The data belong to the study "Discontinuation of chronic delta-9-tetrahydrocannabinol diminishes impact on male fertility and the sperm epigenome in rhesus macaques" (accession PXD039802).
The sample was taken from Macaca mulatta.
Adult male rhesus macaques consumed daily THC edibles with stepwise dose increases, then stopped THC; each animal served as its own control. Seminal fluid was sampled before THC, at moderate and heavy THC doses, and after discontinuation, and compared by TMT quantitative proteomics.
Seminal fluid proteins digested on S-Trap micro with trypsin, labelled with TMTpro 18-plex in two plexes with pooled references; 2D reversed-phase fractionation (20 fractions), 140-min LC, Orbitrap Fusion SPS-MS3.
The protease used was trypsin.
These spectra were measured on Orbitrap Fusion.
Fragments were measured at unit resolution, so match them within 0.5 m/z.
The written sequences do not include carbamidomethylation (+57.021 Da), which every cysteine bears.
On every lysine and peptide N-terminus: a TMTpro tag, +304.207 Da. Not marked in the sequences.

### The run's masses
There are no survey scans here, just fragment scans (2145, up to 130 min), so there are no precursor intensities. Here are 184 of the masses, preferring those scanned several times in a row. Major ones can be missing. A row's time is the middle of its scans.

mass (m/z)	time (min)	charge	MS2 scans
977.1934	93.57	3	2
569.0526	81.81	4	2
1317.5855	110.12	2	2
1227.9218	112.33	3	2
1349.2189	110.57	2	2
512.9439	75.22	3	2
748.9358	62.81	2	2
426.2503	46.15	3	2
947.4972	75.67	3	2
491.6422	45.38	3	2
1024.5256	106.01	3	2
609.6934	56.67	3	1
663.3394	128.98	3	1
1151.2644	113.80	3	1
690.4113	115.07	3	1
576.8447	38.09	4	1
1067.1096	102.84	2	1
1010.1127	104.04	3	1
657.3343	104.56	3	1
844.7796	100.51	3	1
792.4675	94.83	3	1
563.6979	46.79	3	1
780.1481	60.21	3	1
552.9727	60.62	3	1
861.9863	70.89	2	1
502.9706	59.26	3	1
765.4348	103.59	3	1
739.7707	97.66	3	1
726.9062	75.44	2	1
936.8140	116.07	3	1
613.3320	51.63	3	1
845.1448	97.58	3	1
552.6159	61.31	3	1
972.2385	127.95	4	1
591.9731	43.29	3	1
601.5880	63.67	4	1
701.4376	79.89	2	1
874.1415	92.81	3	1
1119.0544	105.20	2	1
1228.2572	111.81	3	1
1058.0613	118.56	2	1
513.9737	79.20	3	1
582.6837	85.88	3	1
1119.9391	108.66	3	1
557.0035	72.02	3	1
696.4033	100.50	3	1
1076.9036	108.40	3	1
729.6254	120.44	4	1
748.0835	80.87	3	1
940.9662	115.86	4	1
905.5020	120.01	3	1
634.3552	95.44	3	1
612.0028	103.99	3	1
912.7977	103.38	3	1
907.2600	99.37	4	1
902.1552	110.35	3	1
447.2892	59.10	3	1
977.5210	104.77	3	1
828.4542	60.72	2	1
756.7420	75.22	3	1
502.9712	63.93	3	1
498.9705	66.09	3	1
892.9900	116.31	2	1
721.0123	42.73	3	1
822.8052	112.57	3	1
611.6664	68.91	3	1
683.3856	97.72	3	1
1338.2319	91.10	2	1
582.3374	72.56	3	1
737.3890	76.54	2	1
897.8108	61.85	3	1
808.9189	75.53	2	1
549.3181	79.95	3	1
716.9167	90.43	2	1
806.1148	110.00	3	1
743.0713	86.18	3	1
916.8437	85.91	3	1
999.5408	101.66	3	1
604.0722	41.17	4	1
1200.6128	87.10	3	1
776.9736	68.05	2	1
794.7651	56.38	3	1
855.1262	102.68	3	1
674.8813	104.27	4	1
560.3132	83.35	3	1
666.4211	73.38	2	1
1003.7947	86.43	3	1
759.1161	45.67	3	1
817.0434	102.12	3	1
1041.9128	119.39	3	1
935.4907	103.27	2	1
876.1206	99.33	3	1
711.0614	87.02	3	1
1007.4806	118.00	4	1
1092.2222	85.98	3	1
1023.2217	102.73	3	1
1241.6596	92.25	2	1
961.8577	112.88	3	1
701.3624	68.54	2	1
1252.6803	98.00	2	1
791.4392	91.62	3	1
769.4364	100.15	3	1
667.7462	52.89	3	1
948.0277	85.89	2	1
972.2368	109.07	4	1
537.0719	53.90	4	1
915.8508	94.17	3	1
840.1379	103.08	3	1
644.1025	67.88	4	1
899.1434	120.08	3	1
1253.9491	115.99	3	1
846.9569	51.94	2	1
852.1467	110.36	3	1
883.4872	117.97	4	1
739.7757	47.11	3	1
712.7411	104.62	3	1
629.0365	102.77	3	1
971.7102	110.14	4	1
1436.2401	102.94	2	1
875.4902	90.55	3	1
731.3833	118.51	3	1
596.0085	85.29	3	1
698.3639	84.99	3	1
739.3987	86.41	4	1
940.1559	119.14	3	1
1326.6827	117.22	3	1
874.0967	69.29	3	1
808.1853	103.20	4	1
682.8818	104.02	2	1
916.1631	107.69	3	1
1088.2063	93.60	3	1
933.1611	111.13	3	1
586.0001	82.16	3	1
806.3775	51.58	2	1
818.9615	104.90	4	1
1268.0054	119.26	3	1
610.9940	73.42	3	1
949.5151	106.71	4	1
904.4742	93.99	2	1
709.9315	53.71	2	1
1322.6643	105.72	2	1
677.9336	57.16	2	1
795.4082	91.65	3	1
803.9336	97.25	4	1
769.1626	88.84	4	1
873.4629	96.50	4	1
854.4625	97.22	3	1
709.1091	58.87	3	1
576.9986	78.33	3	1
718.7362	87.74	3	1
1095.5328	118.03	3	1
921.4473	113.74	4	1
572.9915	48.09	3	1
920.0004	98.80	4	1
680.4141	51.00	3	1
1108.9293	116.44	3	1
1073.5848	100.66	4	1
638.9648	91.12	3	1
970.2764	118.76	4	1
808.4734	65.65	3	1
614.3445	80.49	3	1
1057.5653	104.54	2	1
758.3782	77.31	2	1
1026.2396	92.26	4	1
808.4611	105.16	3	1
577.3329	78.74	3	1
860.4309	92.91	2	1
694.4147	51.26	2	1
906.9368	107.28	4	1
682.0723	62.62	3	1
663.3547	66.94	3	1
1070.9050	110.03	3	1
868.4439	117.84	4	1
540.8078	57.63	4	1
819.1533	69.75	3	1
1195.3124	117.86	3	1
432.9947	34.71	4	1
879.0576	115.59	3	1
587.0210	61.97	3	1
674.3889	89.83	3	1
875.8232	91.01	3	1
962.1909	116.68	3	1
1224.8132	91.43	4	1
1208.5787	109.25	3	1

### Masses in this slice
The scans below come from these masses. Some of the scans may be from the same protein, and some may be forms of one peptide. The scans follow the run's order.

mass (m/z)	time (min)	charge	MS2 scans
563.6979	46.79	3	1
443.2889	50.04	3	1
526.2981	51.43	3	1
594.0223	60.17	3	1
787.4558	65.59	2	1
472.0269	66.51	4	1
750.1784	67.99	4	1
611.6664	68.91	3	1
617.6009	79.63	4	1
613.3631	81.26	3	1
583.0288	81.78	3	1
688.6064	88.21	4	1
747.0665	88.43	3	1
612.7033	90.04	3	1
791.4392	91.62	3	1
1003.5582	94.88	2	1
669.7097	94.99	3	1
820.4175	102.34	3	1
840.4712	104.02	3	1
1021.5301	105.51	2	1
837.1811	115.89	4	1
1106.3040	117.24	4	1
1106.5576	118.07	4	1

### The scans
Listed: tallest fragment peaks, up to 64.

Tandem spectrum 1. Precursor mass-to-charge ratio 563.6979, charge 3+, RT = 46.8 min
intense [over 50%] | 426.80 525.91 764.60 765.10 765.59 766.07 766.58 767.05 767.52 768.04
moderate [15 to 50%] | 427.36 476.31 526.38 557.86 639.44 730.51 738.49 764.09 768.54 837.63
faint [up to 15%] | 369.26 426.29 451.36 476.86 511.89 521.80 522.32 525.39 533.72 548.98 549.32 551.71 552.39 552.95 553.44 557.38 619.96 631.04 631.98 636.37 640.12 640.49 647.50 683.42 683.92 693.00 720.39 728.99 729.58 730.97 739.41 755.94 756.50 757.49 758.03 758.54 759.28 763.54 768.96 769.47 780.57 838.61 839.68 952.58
Explained peaks: 451.36 is y(1) +K, 552.39 is y(2) +T, 639.44 is y(3) +S, 738.49 is y(4) +V, 837.63 is y(5) +V, 952.58 is y(6) +D, 476.86 is y(6)++, 426.80 is b(2)++ +KD, 476.31 is b(3)++ +V, 525.91 is b(4)++ +V, 619.96 is b(6)++ +ST, 557.86 is p-H2O+++, 739.41 is y(4) iso1, 838.61 is y(5) iso1
Best hit: KDVVSTK (confidence 0.99)
Protein: C-type lectin domain family 3 member B (CLEC3B, F6T0W5)

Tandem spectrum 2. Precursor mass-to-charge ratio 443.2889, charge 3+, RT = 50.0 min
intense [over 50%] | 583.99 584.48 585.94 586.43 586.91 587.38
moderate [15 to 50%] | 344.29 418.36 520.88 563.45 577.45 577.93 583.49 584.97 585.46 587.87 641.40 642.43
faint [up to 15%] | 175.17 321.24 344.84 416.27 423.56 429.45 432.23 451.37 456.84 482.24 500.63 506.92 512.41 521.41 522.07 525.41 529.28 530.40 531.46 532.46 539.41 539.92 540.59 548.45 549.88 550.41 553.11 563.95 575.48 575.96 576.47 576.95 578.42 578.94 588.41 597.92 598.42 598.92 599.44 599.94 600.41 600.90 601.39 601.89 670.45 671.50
Explained peaks: 175.17 is y(1) +R, 416.27 is y(3) +QL, 641.40 is y(5) +PQ, 321.24 is y(5)++, 418.36 is b(1) +L, 531.46 is b(2) +L, 344.29 is b(3)++ +R, 456.84 is b(5)++ +PQ, 520.88 is b(6)++ +Q, 577.45 is b(7)++ +L, 670.45 is b(3)-NH3, 532.46 is b(2) iso1, 642.43 is y(5) iso1, 671.50 is b(3)-NH3 iso1
Best hit: LLRPQQLR (confidence 0.75)
Protein: von Willebrand factor A domain containing 1 (LOC114675333, A0A5F7ZMS4), if the peptide is right

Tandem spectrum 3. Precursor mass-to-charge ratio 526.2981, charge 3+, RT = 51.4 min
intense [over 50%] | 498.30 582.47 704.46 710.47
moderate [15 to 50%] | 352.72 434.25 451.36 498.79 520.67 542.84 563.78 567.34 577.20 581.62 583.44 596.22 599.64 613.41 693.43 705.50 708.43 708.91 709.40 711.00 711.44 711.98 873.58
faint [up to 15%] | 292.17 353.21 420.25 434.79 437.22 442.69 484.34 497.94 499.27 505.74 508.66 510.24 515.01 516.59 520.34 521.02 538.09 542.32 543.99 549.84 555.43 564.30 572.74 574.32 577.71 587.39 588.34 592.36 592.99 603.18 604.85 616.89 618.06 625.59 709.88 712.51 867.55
Explained peaks: 451.36 is y(1) +K, 582.47 is y(2) +M, 710.47 is y(3) +Q, 873.58 is y(4) +Y, 437.22 is y(4)++, 505.74 is y(5)++ +H, 587.39 is y(6)++ +Y, 567.34 is b(2) +VY, 704.46 is b(3) +H, 352.72 is b(3)++, 867.55 is b(4) +Y, 498.30 is b(5)++ +Q, 563.78 is b(6)++ +M, 693.43 is y(3)-NH3, 434.25 is b(4)++ or y(1)-NH3, 520.67 is p-H2O+++, 583.44 is y(2) iso1, 705.50 is b(3) iso1
Best hit: VYHYQMK (confidence 0.99)
Protein: Endothelial lipase (LIPG, F6QUF1)

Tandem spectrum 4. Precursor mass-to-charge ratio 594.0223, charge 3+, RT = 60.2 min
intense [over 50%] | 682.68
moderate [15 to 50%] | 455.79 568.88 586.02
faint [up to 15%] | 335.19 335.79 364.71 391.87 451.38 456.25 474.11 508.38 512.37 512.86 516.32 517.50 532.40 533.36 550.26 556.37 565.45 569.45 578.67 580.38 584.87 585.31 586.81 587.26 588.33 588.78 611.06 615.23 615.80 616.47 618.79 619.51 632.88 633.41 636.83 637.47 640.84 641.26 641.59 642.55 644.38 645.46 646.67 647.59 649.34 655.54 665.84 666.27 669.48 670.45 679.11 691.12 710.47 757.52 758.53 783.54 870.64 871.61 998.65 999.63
Explained peaks: 516.32 is y(4), 644.38 is y(5) +Q, 757.52 is y(6) +L, 870.64 is y(7) +L, 998.65 is y(8) +Q, 556.37 is y(9)++ +I, 532.40 is b(2) +VQ, 669.48 is b(3) +H, 335.19 is b(3)++, 455.79 is b(5)++ +IQ, 512.37 is b(6)++ +L, 568.88 is b(7)++ +L, 588.33 is p-H2O+++, 533.36 is b(2) iso1, 645.46 is y(5) iso1, 670.45 is b(3) iso1, 758.53 is y(6) iso1, 871.61 is y(7) iso1, 999.63 is y(8) iso1
Best hit: VQHIQLLQQNVR (confidence 0.99)
Protein: Fibrinogen alpha chain (FGA, F6UZ60)

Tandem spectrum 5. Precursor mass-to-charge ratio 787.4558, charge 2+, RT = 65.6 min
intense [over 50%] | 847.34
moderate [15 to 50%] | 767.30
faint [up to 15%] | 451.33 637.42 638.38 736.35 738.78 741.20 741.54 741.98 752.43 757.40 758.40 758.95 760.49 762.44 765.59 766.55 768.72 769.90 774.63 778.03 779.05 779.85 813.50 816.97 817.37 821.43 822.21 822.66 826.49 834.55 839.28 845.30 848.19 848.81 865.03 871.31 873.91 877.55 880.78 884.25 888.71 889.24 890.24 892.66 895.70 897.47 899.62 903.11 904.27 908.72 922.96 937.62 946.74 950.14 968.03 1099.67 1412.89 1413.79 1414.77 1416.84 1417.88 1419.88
Explained peaks: 451.33 is y(1) +K, 637.42 is y(2) +W, 765.59 is y(3) +Q, 822.66 is y(4) +G, 1099.67 is y(6) +YN, 752.43 is b(4), 937.62 is b(6) +GQ
Best hit: AVYNGQWK (confidence 0.90)
Protein: Epididymal sperm-binding protein 1 (ELSPBP1, D1YSI4)

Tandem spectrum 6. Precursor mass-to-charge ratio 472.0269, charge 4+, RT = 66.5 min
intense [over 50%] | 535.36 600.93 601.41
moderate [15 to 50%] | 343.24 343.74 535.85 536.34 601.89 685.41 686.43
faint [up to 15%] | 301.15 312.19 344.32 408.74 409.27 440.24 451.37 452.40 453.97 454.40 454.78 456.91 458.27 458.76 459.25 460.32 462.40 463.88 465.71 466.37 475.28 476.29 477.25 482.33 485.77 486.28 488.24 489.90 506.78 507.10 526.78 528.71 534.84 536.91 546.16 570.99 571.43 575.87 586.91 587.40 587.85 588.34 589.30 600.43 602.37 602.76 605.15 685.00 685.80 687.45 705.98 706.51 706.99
Explained peaks: 475.28 is y(3) +YHR, 588.34 is y(4) +L, 685.41 is y(5) +P, 343.24 is y(5)++, 408.74 is y(6)++ +M, 535.36 is b(7)++, 600.93 is b(8)++ +M, 705.98 is b(10)++ +PL, 589.30 is y(4) iso1
Best hit: RVIIEPGMPLYHR (confidence 0.99)
Protein: Inactive ribonuclease-like protein 9 (RNASE9, Q7YRH3)

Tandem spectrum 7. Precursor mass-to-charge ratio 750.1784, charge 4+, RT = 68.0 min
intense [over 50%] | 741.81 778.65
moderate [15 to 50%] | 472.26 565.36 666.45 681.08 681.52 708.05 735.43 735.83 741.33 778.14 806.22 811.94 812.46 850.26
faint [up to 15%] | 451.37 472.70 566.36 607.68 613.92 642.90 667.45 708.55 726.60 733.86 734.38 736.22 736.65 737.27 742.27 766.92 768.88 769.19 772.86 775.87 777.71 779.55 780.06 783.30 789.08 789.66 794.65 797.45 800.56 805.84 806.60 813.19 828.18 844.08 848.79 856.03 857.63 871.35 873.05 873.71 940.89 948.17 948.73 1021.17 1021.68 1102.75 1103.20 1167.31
Explained peaks: 451.37 is y(1) +K, 565.36 is y(2) +N, 666.45 is y(3) +T, 794.65 is y(4) +Q, 708.05 is b(7)++, 813.19 is b(9)++ +PL, 613.92 is b(11)+++ +TL, 1021.17 is b(13)++ +SD, 681.52 is b(13)+++, 1102.75 is b(14)++ +Y, 778.14 is b(15)+++ +Q, 811.94 is b(16)+++ +T, 850.26 is b(17)+++ +N, 566.36 is y(2) iso1, 667.45 is y(3) iso1
Best hit: SLPHENKPLTLSDYQTNK (confidence 0.99)
Protein: Cystatin-B (CSTB, F7DLR1)

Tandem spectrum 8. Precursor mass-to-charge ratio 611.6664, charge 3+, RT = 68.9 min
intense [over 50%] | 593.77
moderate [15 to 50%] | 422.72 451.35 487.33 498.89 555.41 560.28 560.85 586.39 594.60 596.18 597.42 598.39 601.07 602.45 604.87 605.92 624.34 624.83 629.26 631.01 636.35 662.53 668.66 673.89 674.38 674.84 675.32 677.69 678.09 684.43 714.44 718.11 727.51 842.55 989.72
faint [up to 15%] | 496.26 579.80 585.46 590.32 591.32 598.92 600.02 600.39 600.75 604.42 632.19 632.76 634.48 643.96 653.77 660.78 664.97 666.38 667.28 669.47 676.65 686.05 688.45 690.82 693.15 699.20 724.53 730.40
Explained peaks: 487.33 is y(4), 586.39 is y(5) +V, 714.44 is y(6) +Q, 842.55 is y(7) +Q, 555.41 is b(2) +IH, 684.43 is b(3) +E, 422.72 is b(4)++ +C, 496.26 is b(5)++ +F, 560.28 is b(6)++ +Q, 624.34 is b(7)++ +Q, 673.89 is b(8)++ +V, 730.40 is b(9)++ +L, 666.38 is b(3)-H2O, 605.92 is p-H2O+++
Best hit: IHECFQQVLQAR (confidence 0.99)
Protein: Alpha-1-antitrypsin (LOC701220, A0A5F8ANV5)

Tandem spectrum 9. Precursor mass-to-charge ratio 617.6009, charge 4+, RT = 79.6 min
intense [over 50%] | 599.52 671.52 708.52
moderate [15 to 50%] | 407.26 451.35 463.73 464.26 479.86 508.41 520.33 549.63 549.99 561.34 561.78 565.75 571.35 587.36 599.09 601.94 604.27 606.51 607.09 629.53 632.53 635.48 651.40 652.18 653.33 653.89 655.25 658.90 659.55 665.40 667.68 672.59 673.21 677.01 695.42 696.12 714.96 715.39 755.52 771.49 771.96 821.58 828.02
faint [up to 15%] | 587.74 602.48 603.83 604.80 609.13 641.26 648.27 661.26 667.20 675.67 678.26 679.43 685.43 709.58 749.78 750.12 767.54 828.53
Explained peaks: 451.35 is y(1) +K, 651.40 is y(3) +SI, 708.52 is y(4) +G, 821.58 is y(5) +I, 679.43 is y(9)++, 714.96 is y(10)++ +A, 771.49 is y(11)++ +L, 828.02 is y(12)++ +L, 571.35 is b(2) +EH, 685.43 is b(3) +N, 407.26 is b(4)++ +Q, 463.73 is b(5)++ +L, 755.52 is b(10)++, 549.99 is b(11)+++ +H, 709.58 is y(4) iso1
Best hit: EHNQLLADFHHIGSIK (confidence 0.99)
Protein: LY6/PLAUR domain containing 4 (LYPD4, F6YWP4)

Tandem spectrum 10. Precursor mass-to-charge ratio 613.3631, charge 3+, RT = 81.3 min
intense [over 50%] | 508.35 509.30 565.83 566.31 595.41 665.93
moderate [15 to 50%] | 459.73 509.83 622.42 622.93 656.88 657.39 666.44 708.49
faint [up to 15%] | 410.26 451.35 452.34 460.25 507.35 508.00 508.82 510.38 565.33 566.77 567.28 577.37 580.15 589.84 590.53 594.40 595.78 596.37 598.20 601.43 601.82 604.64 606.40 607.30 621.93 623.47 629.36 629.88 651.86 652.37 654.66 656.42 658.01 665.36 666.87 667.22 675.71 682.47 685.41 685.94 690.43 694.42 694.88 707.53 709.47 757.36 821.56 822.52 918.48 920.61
Explained peaks: 451.35 is y(1) +K, 508.35 is y(2) +G, 595.41 is y(3) +S, 708.49 is y(4) +L, 821.56 is y(5) +L, 920.61 is y(6) +V, 410.26 is b(4)++, 918.48 is b(5) +V, 459.73 is b(5)++, 565.83 is b(7)++ +VL, 622.42 is b(8)++ +L, 665.93 is b(9)++ +S, 694.42 is b(10)++ +G, 577.37 is y(3)-H2O, 690.43 is y(4)-H2O, 656.88 is b(9)-H2O++, 685.41 is b(10)-H2O++, 452.34 is y(1) iso1, 709.47 is y(4) iso1, 822.52 is y(5) iso1
Best hit: DFDHVVLLSGK (confidence 0.99)
Protein: ADAM metallopeptidase domain 7 (ADAM7, A0A5K1VF20)

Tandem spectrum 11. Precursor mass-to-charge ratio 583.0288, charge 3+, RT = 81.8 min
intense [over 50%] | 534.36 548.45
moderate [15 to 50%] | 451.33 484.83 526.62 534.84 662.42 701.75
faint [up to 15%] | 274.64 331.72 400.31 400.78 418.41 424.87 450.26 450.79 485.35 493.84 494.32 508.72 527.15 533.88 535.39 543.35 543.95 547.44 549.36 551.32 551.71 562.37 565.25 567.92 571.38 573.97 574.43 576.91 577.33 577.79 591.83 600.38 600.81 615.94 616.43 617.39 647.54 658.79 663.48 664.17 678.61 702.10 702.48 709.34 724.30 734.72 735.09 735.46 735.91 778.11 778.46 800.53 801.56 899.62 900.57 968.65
Explained peaks: 451.33 is y(1) +K, 548.45 is y(2) +P, 662.42 is y(3) +N, 424.87 is y(5)++ +SV, 418.41 is b(1) +I, 800.53 is b(5), 400.78 is b(5)++, 899.62 is b(6) +V, 450.26 is b(6)++, 493.84 is b(7)++ +S, 543.35 is b(8)++ +V, 600.38 is b(9)++ +N, 968.65 is b(7)-H2O, 484.83 is b(7)-H2O++, 534.36 is b(8)-H2O++, 549.36 is y(2) iso1, 663.48 is y(3) iso1, 801.56 is b(5) iso1, 900.57 is b(6) iso1
Best hit: IPDGIVSVNPK (confidence 0.99)
Protein: Beta-catenin-interacting protein 1 (CLSTN1, F7HLC1)

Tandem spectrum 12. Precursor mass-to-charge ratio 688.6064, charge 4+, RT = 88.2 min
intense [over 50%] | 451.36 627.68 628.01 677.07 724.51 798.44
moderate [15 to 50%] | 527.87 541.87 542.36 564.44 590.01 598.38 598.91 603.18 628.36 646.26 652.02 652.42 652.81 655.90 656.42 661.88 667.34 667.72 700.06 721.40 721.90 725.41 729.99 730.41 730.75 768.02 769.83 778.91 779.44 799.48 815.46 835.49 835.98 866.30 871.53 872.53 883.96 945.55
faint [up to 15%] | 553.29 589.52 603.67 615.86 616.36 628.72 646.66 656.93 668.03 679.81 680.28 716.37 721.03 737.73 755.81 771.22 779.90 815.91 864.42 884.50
Explained peaks: 451.36 is y(1) +K, 564.44 is y(2) +L, 724.51 is y(3) +C, 871.53 is y(4) +F, 721.40 is y(9)++, 778.91 is y(10)++ +N(deam), 835.49 is y(11)++ +L, 652.02 is y(13)+++ +FH, 798.44 is b(4), 945.55 is b(5) +F, 541.87 is b(6)++ +H, 598.38 is b(7)++ +L, 655.90 is b(8)++ +N(deam), 815.46 is b(11)++ +GFD, 883.96 is b(12)++ +H, 628.01 is b(13)+++ +N, 725.41 is y(3) iso1, 799.48 is b(4) iso1, 872.53 is y(4) iso1
Best hit: HLQDFHLN(deam)GFDHNFCLK (confidence 0.98)
Protein: Aldose 1-epimerase (GALM, F7GQT3)

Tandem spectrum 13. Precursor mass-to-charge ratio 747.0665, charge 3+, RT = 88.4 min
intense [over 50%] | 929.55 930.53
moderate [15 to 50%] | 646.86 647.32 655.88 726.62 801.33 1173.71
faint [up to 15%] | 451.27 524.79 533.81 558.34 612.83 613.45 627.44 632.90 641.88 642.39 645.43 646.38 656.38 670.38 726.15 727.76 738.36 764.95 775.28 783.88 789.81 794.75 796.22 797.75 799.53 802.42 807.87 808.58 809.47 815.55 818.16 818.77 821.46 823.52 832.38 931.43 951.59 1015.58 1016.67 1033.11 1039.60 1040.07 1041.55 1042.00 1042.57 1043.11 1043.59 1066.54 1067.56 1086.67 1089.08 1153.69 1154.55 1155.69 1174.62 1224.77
Explained peaks: 451.27 is y(3) +LYR, 832.38 is y(6) +SFF, 929.55 is y(7) +P, 1066.54 is y(8) +H, 1153.69 is y(9) +S, 1224.77 is y(10) +A, 612.83 is y(10)++, 670.38 is y(11)++ +D, 558.34 is b(3) +GPV, 645.43 is b(4) +S, 801.33 is b(6) +VG, 1015.58 is b(8) +VD, 1086.67 is b(9) +A, 1173.71 is b(10) +S, 655.88 is b(11)++ +H, 821.46 is b(14)++ +PSF, 951.59 is b(16)++ +FL, 1033.11 is b(17)++ +Y, 627.44 is b(4)-H2O, 1155.69 is b(10)-H2O, 646.86 is b(11)-H2O++, 646.38 is b(4) iso1, 802.42 is b(6) iso1, 930.53 is y(7) iso1, 1067.56 is y(8) iso1, 1154.55 is y(9) iso1, 1174.62 is b(10) iso1
Best hit: GPVSVGVDASHPSFFLYR (confidence 0.99)
Protein: Cathepsin K (CTSS, F7B4I9)

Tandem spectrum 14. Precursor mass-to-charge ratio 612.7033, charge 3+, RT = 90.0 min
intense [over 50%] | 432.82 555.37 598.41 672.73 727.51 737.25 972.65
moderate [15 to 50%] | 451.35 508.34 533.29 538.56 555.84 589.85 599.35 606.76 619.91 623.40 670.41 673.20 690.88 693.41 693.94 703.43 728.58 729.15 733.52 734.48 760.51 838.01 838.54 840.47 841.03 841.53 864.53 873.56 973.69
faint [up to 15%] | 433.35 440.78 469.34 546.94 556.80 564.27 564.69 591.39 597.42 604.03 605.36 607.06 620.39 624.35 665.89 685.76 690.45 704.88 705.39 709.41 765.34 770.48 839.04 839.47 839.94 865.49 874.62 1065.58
Explained peaks: 451.35 is y(1) +K, 598.41 is y(2) +F, 727.51 is y(3) +E, 864.53 is y(4) +H, 432.82 is y(4)++, 703.43 is b(4), 760.51 is b(5) +G, 873.56 is b(6) +L, 972.65 is b(7) +V, 555.37 is b(8)++ +H, 619.91 is b(9)++ +E, 433.35 is y(1)-H2O, 709.41 is y(3)-H2O, 607.06 is p-H2O+++, 599.35 is y(2) iso1, 728.58 is y(3) iso1, 865.49 is y(4) iso1, 874.62 is b(6) iso1, 973.69 is b(7) iso1
Best hit: EGVIGLVHEFK (confidence 0.99)
Protein: Ig-like domain-containing protein (VTCN1, F7B761)

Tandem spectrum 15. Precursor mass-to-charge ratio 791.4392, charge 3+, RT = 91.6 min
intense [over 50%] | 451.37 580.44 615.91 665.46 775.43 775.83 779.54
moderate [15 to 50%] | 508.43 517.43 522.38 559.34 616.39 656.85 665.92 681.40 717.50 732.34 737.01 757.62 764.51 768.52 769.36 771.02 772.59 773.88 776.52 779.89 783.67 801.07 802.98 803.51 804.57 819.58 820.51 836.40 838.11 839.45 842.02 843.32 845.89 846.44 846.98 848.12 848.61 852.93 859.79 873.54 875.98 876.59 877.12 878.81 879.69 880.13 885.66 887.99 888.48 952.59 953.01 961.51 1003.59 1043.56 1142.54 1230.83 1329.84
Explained peaks: 451.37 is y(1) +K, 580.44 is y(2) +E, 681.40 is y(3) +T, 768.52 is y(4) +S, 1043.56 is y(6) +DC, 522.38 is y(6)++, 1142.54 is y(7) +V, 517.43 is b(2) +LV, 717.50 is b(4) +SL, 1003.59 is b(7) +SAQ, 559.34 is b(8)++ +N, 1230.83 is b(9) +L, 615.91 is b(9)++, 1329.84 is b(10) +V, 665.46 is b(10)++, 802.98 is b(12)++ +DC, 846.44 is b(13)++ +S, 961.51 is b(15)++ +TE, 819.58 is y(12)-H2O++, 887.99 is b(14)-H2O++, 952.59 is b(15)-H2O++, 769.36 is y(4) iso1
Best hit: LVSLSAQNLVDCSTEK (confidence 0.99)
Protein: Cathepsin K (CTSS, F7B4I9)

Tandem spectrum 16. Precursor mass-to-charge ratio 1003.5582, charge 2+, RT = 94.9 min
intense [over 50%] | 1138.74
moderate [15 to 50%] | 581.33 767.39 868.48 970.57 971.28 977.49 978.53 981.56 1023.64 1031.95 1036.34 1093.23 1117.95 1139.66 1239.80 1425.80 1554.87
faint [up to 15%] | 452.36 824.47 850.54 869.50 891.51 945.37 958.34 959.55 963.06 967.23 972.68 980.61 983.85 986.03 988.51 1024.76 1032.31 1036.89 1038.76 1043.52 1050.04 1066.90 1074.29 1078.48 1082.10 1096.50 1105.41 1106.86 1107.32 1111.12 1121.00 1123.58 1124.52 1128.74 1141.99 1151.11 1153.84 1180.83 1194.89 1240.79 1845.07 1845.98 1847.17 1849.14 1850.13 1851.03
Explained peaks: 970.57 is y(9), 1138.74 is y(11) +PA, 1239.80 is y(12) +T, 1425.80 is y(13) +W, 1554.87 is y(14) +E, 452.36 is b(1) +F, 581.33 is b(2) +E, 767.39 is b(3) +W, 868.48 is b(4) +T, 1023.64 is y(10)-H2O, 850.54 is b(4)-H2O, 869.50 is b(4) iso1, 1024.76 is y(10)-H2O iso1, 1139.66 is y(11) iso1, 1240.79 is y(12) iso1
Best hit: FEWTPAPTVQGVITR (confidence 0.90)
Protein: Lymphocyte antigen 6 family member L (LY6L, A0A5F8A8V3)

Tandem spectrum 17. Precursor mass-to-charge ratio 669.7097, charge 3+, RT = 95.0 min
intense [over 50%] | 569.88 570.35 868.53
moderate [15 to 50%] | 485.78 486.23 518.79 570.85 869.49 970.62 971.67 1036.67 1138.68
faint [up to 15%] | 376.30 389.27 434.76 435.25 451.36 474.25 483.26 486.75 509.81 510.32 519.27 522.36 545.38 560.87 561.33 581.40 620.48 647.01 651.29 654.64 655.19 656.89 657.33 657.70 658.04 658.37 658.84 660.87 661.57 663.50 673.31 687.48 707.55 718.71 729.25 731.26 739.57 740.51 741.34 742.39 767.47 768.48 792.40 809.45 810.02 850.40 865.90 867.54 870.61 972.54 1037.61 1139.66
Explained peaks: 389.27 is y(3) +ITR, 545.38 is y(5) +GV, 970.62 is y(9), 485.78 is y(9)++, 1138.68 is y(11) +PA, 569.88 is y(11)++, 620.48 is y(12)++ +T, 581.40 is b(2) +FE, 767.47 is b(3) +W, 868.53 is b(4) +T, 434.76 is b(4)++, 1036.67 is b(6) +PA, 518.79 is b(6)++, 809.45 is b(12)++, 560.87 is y(11)-H2O++, 658.37 is b(9)-H2O++, 768.48 is b(3) iso1, 869.49 is b(4) iso1, 971.67 is y(9) iso1, 1037.61 is b(6) iso1, 1139.66 is y(11) iso1
Best hit: FEWTPAPTVQGVITR isolated at M+1 (confidence 0.99)
Protein: Lymphocyte antigen 6 family member L (LY6L, A0A5F8A8V3)

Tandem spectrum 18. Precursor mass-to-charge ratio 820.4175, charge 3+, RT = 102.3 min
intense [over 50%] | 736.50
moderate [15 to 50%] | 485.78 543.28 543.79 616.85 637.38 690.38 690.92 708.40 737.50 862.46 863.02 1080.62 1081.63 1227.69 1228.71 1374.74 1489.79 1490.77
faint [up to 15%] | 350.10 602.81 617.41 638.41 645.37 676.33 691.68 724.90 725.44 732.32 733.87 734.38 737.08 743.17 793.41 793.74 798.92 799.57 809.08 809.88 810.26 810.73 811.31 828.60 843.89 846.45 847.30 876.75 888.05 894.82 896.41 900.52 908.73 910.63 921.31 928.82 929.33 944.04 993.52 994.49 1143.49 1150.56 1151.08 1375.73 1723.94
Explained peaks: 645.37 is y(5), 732.32 is y(6) +S, 846.45 is y(7) +N, 993.52 is y(8) +F, 1080.62 is y(9) +S, 1227.69 is y(10) +F, 1374.74 is y(11) +F, 1489.79 is y(12) +D, 1723.94 is y(14) +PH, 862.46 is y(14)++, 637.38 is b(3) +AFN, 736.50 is b(4) +V, 485.78 is b(6)++ +PH, 616.85 is b(8)++ +DF, 690.38 is b(9)++ +F, 733.87 is b(10)++ +S, 1143.49 is b(17)++, 828.60 is y(7)-H2O, 724.90 is b(10)-H2O++, 543.28 is y(13)+++ or b(7)++, 638.41 is b(3) iso1, 1081.63 is y(9) iso1, 1228.71 is y(10) iso1, 1375.73 is y(11) iso1, 1490.77 is y(12) iso1
Best hit: AFNVPHDFFSFNSEEIVR (confidence 0.99)
Protein: Ectonucleotide pyrophosphatase/phosphodiesterase family member 3 (ENPP3, F6TH66)

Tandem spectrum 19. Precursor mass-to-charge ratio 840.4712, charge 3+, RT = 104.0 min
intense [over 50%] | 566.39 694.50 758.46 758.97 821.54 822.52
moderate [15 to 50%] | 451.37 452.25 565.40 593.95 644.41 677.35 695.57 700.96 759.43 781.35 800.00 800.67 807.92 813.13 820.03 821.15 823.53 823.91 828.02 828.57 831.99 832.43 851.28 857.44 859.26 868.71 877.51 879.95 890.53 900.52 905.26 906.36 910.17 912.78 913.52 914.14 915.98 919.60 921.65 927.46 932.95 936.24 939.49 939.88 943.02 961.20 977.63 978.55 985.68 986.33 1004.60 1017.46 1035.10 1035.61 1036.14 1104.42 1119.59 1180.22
Explained peaks: 451.37 is y(1) +K, 566.39 is y(2) +D, 694.50 is y(3) +Q, 857.44 is y(4) +Y, 1004.60 is y(5) +F, 1119.59 is y(6) +D, 565.40 is b(7)++, 644.41 is b(9)++ +TG, 700.96 is b(10)++ +L, 758.46 is b(11)++ +D, 831.99 is b(12)++ +F, 913.52 is b(13)++ +Y, 977.63 is b(14)++ +Q, 1035.10 is b(15)++ +D, 695.57 is y(3) iso1
Best hit: VRDVELLTGLDFYQDK (confidence 0.99)
Protein: Ectonucleotide pyrophosphatase/phosphodiesterase family member 3 (ENPP3, F6TH66)

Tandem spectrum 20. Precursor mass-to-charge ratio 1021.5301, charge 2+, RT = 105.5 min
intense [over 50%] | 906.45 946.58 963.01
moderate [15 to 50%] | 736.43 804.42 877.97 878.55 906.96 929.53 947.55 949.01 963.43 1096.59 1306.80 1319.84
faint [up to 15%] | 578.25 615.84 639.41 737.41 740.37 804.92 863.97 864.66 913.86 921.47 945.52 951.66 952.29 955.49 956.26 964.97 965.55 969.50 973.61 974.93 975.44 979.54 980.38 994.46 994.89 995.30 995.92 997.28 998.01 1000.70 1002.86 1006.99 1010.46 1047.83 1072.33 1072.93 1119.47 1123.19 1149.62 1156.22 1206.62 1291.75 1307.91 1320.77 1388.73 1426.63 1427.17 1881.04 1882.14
Explained peaks: 1096.59 is y(9), 1306.80 is y(11) +PL, 736.43 is b(3) +CRD, 946.58 is b(5) +PL, 1206.62 is b(7) +PY, 1319.84 is b(8) +I, 804.42 is b(10)++ +CQ, 877.97 is b(11)++ +F, 906.45 is b(12)++ +G, 963.01 is b(13)++ +I, 929.53 is b(5)-NH3, 1291.75 is a(8), 737.41 is b(3) iso1, 947.55 is b(5) iso1, 1307.91 is y(11) iso1, 1320.77 is b(8) iso1
Best hit: CRDPLPYICQFGIV (confidence 0.99)
Protein: C-type lectin domain family 3 member B (CLEC3B, F6T0W5)

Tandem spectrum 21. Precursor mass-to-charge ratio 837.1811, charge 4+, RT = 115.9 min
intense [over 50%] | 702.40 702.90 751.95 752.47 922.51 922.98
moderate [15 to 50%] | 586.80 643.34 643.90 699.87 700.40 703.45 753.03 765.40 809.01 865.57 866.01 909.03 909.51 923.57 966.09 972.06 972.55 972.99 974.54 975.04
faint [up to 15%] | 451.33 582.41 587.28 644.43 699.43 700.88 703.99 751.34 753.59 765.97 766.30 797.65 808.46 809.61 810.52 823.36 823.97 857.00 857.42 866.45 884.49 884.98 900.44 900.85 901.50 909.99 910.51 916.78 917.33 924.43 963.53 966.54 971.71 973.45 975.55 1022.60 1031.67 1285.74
Explained peaks: 451.33 is y(1) +K, 702.40 is y(8)++, 751.95 is y(9)++ +V, 808.46 is y(10)++ +L, 909.03 is y(12)++ +SN, 974.54 is y(13)++ +M, 823.36 is b(5), 1285.74 is b(9), 765.40 is b(11)++ +IM, 809.01 is b(12)++ +S, 922.51 is b(14)++ +NL, 972.06 is b(15)++ +V, 865.57 is y(11)++ or y(4)-H2O
Best hit: TSDSQYDALIMSNLVPMYEEFRK (confidence 0.90)
Protein: Ectonucleotide pyrophosphatase/phosphodiesterase family member 3 (ENPP3, F6TH66)

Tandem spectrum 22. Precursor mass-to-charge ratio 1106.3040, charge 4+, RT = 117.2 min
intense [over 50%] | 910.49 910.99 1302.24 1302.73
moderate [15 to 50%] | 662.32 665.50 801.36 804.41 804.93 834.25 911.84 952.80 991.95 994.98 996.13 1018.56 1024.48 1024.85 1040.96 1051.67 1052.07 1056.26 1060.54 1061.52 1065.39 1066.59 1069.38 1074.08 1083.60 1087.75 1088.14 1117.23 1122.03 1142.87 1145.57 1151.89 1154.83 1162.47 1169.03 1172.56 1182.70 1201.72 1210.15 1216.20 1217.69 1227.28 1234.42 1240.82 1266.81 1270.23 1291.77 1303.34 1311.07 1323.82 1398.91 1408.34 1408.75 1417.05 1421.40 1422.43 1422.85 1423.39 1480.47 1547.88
Explained peaks: 1060.54 is y(9), 910.49 is y(13)++, 1217.69 is y(18)++, 1018.56 is b(6), 665.50 is b(9)++ +VPD, 994.98 is b(15)++, 1051.67 is b(16)++ +L, 1302.24 is b(20)++, 1408.34 is b(22)++ +PD, 1083.60 is b(23)+++ +K, 1154.83 is b(25)+++ +DV, 1061.52 is y(9) iso1
Best hit: IMRPTDVPDTGLLCDLLWSDPDKDVQGWGENDR (confidence 0.90)
Protein: a variant or close relative of Serine/threonine-protein phosphatase (PPP1CC, F7GFT6)

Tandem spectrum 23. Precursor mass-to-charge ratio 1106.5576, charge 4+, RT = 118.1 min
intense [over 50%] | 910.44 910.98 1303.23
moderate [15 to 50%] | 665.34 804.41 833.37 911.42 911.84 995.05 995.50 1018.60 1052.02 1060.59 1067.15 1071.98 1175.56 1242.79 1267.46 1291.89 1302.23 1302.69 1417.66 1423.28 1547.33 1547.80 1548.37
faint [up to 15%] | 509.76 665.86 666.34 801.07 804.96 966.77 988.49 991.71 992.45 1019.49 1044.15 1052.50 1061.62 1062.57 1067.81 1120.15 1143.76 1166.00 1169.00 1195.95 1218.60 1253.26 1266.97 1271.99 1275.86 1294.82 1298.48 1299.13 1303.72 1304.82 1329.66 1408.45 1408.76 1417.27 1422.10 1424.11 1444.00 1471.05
Explained peaks: 833.37 is y(7), 1060.59 is y(9) +VQ, 1175.56 is y(10) +D, 910.44 is y(13)++ +PDK, 1547.33 is y(24)++, 1018.60 is b(6), 509.76 is b(6)++, 1329.66 is b(9) +VPD, 665.34 is b(9)++, 801.07 is b(12)++ +TGL, 995.05 is b(15)++ +LCD, 1302.23 is b(20)++, 1408.45 is b(22)++ +PD, 1019.49 is b(6) iso1, 1061.62 is y(9) iso1
Best hit: IMRPTDVPDTGLLCDLLWSDPDKDVQGWGENDR isolated at M+1 (confidence 0.80)
Protein: a variant or close relative of Serine/threonine-protein phosphatase (PPP1CC, F7GFT6), if the peptide is right

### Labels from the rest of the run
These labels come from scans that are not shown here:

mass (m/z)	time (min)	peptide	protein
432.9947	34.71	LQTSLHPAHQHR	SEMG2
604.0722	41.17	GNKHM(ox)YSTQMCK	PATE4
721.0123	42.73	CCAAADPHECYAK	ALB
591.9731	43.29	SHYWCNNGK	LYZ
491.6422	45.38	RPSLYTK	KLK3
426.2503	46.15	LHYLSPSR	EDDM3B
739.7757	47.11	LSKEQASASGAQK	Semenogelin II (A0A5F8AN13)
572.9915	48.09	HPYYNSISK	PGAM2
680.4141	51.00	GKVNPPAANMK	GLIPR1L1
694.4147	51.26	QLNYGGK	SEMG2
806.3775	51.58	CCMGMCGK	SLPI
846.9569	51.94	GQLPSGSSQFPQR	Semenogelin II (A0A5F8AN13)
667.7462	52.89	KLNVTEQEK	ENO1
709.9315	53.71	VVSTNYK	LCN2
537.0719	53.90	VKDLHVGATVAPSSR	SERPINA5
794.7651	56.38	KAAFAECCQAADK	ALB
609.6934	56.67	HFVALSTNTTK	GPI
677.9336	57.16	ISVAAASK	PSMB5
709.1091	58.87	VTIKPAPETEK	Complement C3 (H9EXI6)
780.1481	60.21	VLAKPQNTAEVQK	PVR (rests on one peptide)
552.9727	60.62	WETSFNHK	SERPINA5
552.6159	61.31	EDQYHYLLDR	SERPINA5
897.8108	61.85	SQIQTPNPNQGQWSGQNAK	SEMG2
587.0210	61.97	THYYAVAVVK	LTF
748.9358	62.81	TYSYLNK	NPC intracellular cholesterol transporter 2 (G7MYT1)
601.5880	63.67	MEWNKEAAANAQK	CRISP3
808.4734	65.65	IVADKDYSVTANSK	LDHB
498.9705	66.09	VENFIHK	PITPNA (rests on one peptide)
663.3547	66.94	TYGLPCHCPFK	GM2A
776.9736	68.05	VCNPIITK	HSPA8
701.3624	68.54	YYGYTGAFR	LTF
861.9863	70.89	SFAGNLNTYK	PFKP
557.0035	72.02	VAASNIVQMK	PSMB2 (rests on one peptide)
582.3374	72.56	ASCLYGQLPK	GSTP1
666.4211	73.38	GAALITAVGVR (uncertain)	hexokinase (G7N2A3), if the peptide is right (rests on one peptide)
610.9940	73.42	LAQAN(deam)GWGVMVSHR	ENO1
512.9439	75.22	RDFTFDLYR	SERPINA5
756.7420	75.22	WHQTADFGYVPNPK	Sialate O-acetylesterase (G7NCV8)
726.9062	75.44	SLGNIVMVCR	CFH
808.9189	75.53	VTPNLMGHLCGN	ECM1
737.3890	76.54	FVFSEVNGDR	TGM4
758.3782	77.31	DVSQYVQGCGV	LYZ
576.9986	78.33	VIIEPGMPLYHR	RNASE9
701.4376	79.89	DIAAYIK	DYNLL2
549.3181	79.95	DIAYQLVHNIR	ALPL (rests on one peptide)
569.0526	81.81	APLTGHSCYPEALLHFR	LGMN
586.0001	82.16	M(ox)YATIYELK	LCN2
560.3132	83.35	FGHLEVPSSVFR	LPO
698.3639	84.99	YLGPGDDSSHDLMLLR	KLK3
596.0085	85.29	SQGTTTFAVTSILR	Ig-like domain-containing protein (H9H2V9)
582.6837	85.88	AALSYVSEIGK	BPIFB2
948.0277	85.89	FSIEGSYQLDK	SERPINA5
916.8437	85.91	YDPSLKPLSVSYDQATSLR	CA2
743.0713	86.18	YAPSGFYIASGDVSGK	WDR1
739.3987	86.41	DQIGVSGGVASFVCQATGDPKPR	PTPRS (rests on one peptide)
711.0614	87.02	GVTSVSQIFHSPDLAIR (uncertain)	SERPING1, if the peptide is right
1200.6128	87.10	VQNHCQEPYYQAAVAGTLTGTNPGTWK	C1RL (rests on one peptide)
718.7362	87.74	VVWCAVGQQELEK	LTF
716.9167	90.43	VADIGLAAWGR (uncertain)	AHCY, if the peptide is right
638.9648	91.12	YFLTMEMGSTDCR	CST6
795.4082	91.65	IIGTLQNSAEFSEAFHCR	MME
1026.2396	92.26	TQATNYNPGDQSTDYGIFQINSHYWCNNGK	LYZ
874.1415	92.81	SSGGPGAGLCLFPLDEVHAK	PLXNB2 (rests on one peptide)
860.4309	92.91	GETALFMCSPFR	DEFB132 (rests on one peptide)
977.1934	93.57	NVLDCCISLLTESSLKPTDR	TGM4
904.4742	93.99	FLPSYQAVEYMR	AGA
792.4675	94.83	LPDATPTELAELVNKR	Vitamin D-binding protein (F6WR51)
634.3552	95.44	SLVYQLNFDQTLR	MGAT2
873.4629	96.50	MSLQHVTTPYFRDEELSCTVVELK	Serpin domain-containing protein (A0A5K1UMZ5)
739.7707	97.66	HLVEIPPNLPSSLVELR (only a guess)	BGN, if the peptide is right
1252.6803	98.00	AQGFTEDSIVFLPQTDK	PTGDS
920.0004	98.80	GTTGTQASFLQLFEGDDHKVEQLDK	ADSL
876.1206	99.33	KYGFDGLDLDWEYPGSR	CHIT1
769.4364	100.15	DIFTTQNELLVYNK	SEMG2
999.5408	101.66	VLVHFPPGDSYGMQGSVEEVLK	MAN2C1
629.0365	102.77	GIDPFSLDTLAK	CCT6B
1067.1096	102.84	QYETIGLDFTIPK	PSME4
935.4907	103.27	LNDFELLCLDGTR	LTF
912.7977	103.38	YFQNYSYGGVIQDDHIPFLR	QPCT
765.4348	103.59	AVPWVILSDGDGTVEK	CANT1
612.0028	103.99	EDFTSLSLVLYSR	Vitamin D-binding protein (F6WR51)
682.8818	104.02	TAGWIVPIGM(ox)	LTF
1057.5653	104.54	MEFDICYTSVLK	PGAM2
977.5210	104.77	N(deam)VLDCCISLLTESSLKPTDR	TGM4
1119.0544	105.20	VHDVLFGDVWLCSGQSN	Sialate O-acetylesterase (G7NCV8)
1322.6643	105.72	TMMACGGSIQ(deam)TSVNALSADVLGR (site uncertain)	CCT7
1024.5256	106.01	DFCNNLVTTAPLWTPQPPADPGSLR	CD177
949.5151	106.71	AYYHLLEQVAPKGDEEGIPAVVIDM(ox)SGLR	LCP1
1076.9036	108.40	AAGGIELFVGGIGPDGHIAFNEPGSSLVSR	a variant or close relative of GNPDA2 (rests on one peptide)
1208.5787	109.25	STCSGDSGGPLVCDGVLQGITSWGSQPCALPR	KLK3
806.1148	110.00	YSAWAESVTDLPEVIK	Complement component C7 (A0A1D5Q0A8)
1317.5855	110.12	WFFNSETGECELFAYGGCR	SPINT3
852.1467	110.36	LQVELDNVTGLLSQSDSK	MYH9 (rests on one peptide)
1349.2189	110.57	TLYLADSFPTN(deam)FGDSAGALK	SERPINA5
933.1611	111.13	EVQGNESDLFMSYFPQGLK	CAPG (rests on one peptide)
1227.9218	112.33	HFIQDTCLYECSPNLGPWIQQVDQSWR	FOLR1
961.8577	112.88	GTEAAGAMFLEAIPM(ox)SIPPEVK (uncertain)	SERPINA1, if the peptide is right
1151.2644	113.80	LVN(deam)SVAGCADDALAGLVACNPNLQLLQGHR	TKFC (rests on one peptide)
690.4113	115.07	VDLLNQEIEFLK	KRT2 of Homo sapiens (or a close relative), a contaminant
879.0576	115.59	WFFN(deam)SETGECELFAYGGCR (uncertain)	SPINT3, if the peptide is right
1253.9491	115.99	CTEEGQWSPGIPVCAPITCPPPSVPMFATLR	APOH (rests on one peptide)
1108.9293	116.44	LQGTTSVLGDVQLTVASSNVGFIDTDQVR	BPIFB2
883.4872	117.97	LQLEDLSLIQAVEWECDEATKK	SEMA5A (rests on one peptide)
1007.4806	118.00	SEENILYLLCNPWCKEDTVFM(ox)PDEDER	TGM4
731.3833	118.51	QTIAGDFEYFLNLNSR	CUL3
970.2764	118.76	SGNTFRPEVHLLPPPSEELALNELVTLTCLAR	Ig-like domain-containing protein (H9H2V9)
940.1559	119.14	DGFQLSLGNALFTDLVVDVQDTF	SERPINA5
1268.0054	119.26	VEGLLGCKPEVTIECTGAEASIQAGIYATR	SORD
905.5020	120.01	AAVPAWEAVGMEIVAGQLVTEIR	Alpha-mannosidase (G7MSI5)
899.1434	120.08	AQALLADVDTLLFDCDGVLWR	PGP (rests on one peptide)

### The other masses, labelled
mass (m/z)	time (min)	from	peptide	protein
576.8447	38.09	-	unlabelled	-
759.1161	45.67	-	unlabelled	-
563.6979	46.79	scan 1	KDVVSTK	CLEC3B
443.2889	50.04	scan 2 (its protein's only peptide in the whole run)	LLRPQQLR (uncertain)	von Willebrand factor A domain containing 1 (A0A5F7ZMS4), if the peptide is right (rests on one peptide)
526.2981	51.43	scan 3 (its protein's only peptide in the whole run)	VYHYQMK	LIPG (rests on one peptide)
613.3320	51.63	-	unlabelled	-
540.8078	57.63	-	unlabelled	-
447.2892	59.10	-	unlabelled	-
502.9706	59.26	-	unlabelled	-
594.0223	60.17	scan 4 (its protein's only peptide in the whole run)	VQHIQLLQQNVR	FGA (rests on one peptide)
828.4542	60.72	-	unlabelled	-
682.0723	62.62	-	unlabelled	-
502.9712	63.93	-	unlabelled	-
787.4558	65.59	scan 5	AVYNGQWK	ELSPBP1
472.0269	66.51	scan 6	RVIIEPGMPLYHR	RNASE9
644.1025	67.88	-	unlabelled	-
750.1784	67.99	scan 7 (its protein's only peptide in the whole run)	SLPHENKPLTLSDYQTNK	CSTB (rests on one peptide)
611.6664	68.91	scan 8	IHECFQQVLQAR	Alpha-1-antitrypsin (A0A5F8ANV5)
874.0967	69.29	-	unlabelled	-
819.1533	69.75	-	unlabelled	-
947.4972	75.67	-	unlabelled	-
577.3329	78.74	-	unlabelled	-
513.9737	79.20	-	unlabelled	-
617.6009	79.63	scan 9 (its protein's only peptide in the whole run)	EHNQLLADFHHIGSIK	LYPD4 (rests on one peptide)
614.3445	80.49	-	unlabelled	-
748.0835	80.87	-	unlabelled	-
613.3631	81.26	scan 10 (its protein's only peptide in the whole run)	DFDHVVLLSGK	ADAM7 (rests on one peptide)
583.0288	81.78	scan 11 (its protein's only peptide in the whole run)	IPDGIVSVNPK	CLSTN1 (rests on one peptide)
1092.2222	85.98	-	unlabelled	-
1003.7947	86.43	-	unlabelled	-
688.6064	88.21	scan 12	HLQDFHLN(deam)GFDHNFCLK	GALM
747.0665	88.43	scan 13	GPVSVGVDASHPSFFLYR	CTSS
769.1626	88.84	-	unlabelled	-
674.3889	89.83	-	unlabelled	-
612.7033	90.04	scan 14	EGVIGLVHEFK	VTCN1
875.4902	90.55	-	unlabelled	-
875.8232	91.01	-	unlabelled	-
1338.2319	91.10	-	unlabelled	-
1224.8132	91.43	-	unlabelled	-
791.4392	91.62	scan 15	LVSLSAQNLVDCSTEK	CTSS
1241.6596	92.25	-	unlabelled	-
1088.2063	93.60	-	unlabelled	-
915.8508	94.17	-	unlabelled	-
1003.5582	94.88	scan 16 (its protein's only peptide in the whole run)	FEWTPAPTVQGVITR	LY6L (rests on one peptide)
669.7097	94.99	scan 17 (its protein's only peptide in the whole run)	FEWTPAPTVQGVITR isolated at M+1	LY6L (rests on one peptide)
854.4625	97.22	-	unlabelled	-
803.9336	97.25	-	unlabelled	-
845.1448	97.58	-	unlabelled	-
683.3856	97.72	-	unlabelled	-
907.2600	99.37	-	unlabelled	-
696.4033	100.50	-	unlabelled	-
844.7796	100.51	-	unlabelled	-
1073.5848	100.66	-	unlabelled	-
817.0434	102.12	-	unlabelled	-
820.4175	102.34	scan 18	AFNVPHDFFSFNSEEIVR	ENPP3
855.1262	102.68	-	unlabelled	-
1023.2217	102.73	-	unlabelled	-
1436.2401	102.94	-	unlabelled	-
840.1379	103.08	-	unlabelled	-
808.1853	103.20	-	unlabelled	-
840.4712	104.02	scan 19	VRDVELLTGLDFYQDK	ENPP3
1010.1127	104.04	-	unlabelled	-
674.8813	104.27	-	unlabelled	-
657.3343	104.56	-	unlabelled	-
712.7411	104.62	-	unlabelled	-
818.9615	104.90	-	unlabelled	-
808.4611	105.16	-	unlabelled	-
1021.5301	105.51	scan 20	CRDPLPYICQFGIV	CLEC3B
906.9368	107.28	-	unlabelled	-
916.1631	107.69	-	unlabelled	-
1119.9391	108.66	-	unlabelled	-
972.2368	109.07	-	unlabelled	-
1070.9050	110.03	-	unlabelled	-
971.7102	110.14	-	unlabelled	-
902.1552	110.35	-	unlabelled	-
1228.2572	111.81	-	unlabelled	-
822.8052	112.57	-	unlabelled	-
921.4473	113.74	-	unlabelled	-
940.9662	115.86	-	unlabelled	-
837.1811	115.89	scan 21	TSDSQYDALIMSNLVPMYEEFRK	ENPP3
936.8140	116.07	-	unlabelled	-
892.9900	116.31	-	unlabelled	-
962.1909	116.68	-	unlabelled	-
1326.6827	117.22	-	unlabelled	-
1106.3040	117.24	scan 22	IMRPTDVPDTGLLCDLLWSDPDKDVQGWGENDR	a variant or close relative of PPP1CC
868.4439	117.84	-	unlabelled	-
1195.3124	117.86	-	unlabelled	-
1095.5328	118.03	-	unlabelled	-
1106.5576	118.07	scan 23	IMRPTDVPDTGLLCDLLWSDPDKDVQGWGENDR isolated at M+1 (uncertain)	a variant or close relative of PPP1CC, if the peptide is right
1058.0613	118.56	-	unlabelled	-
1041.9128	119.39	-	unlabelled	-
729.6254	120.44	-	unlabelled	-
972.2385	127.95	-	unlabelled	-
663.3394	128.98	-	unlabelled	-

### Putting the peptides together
- Scans 1 and 20: 2 peptides of C-type lectin domain family 3 member B (CLEC3B, F6T0W5). These scans cover residues 36-42 and 189-202 of its 202 residues.
- Scans 13 and 15: 2 peptides of Cathepsin K (CTSS, F7B4I9). These scans cover residues 159-174 and 246-263 of its 354 residues.
- Scans 18, 19 and 21: 3 peptides of Ectonucleotide pyrophosphatase/phosphodiesterase family member 3 (ENPP3, F6TH66). These scans cover residues 407-424, 700-722 and 838-853 of its 874 residues.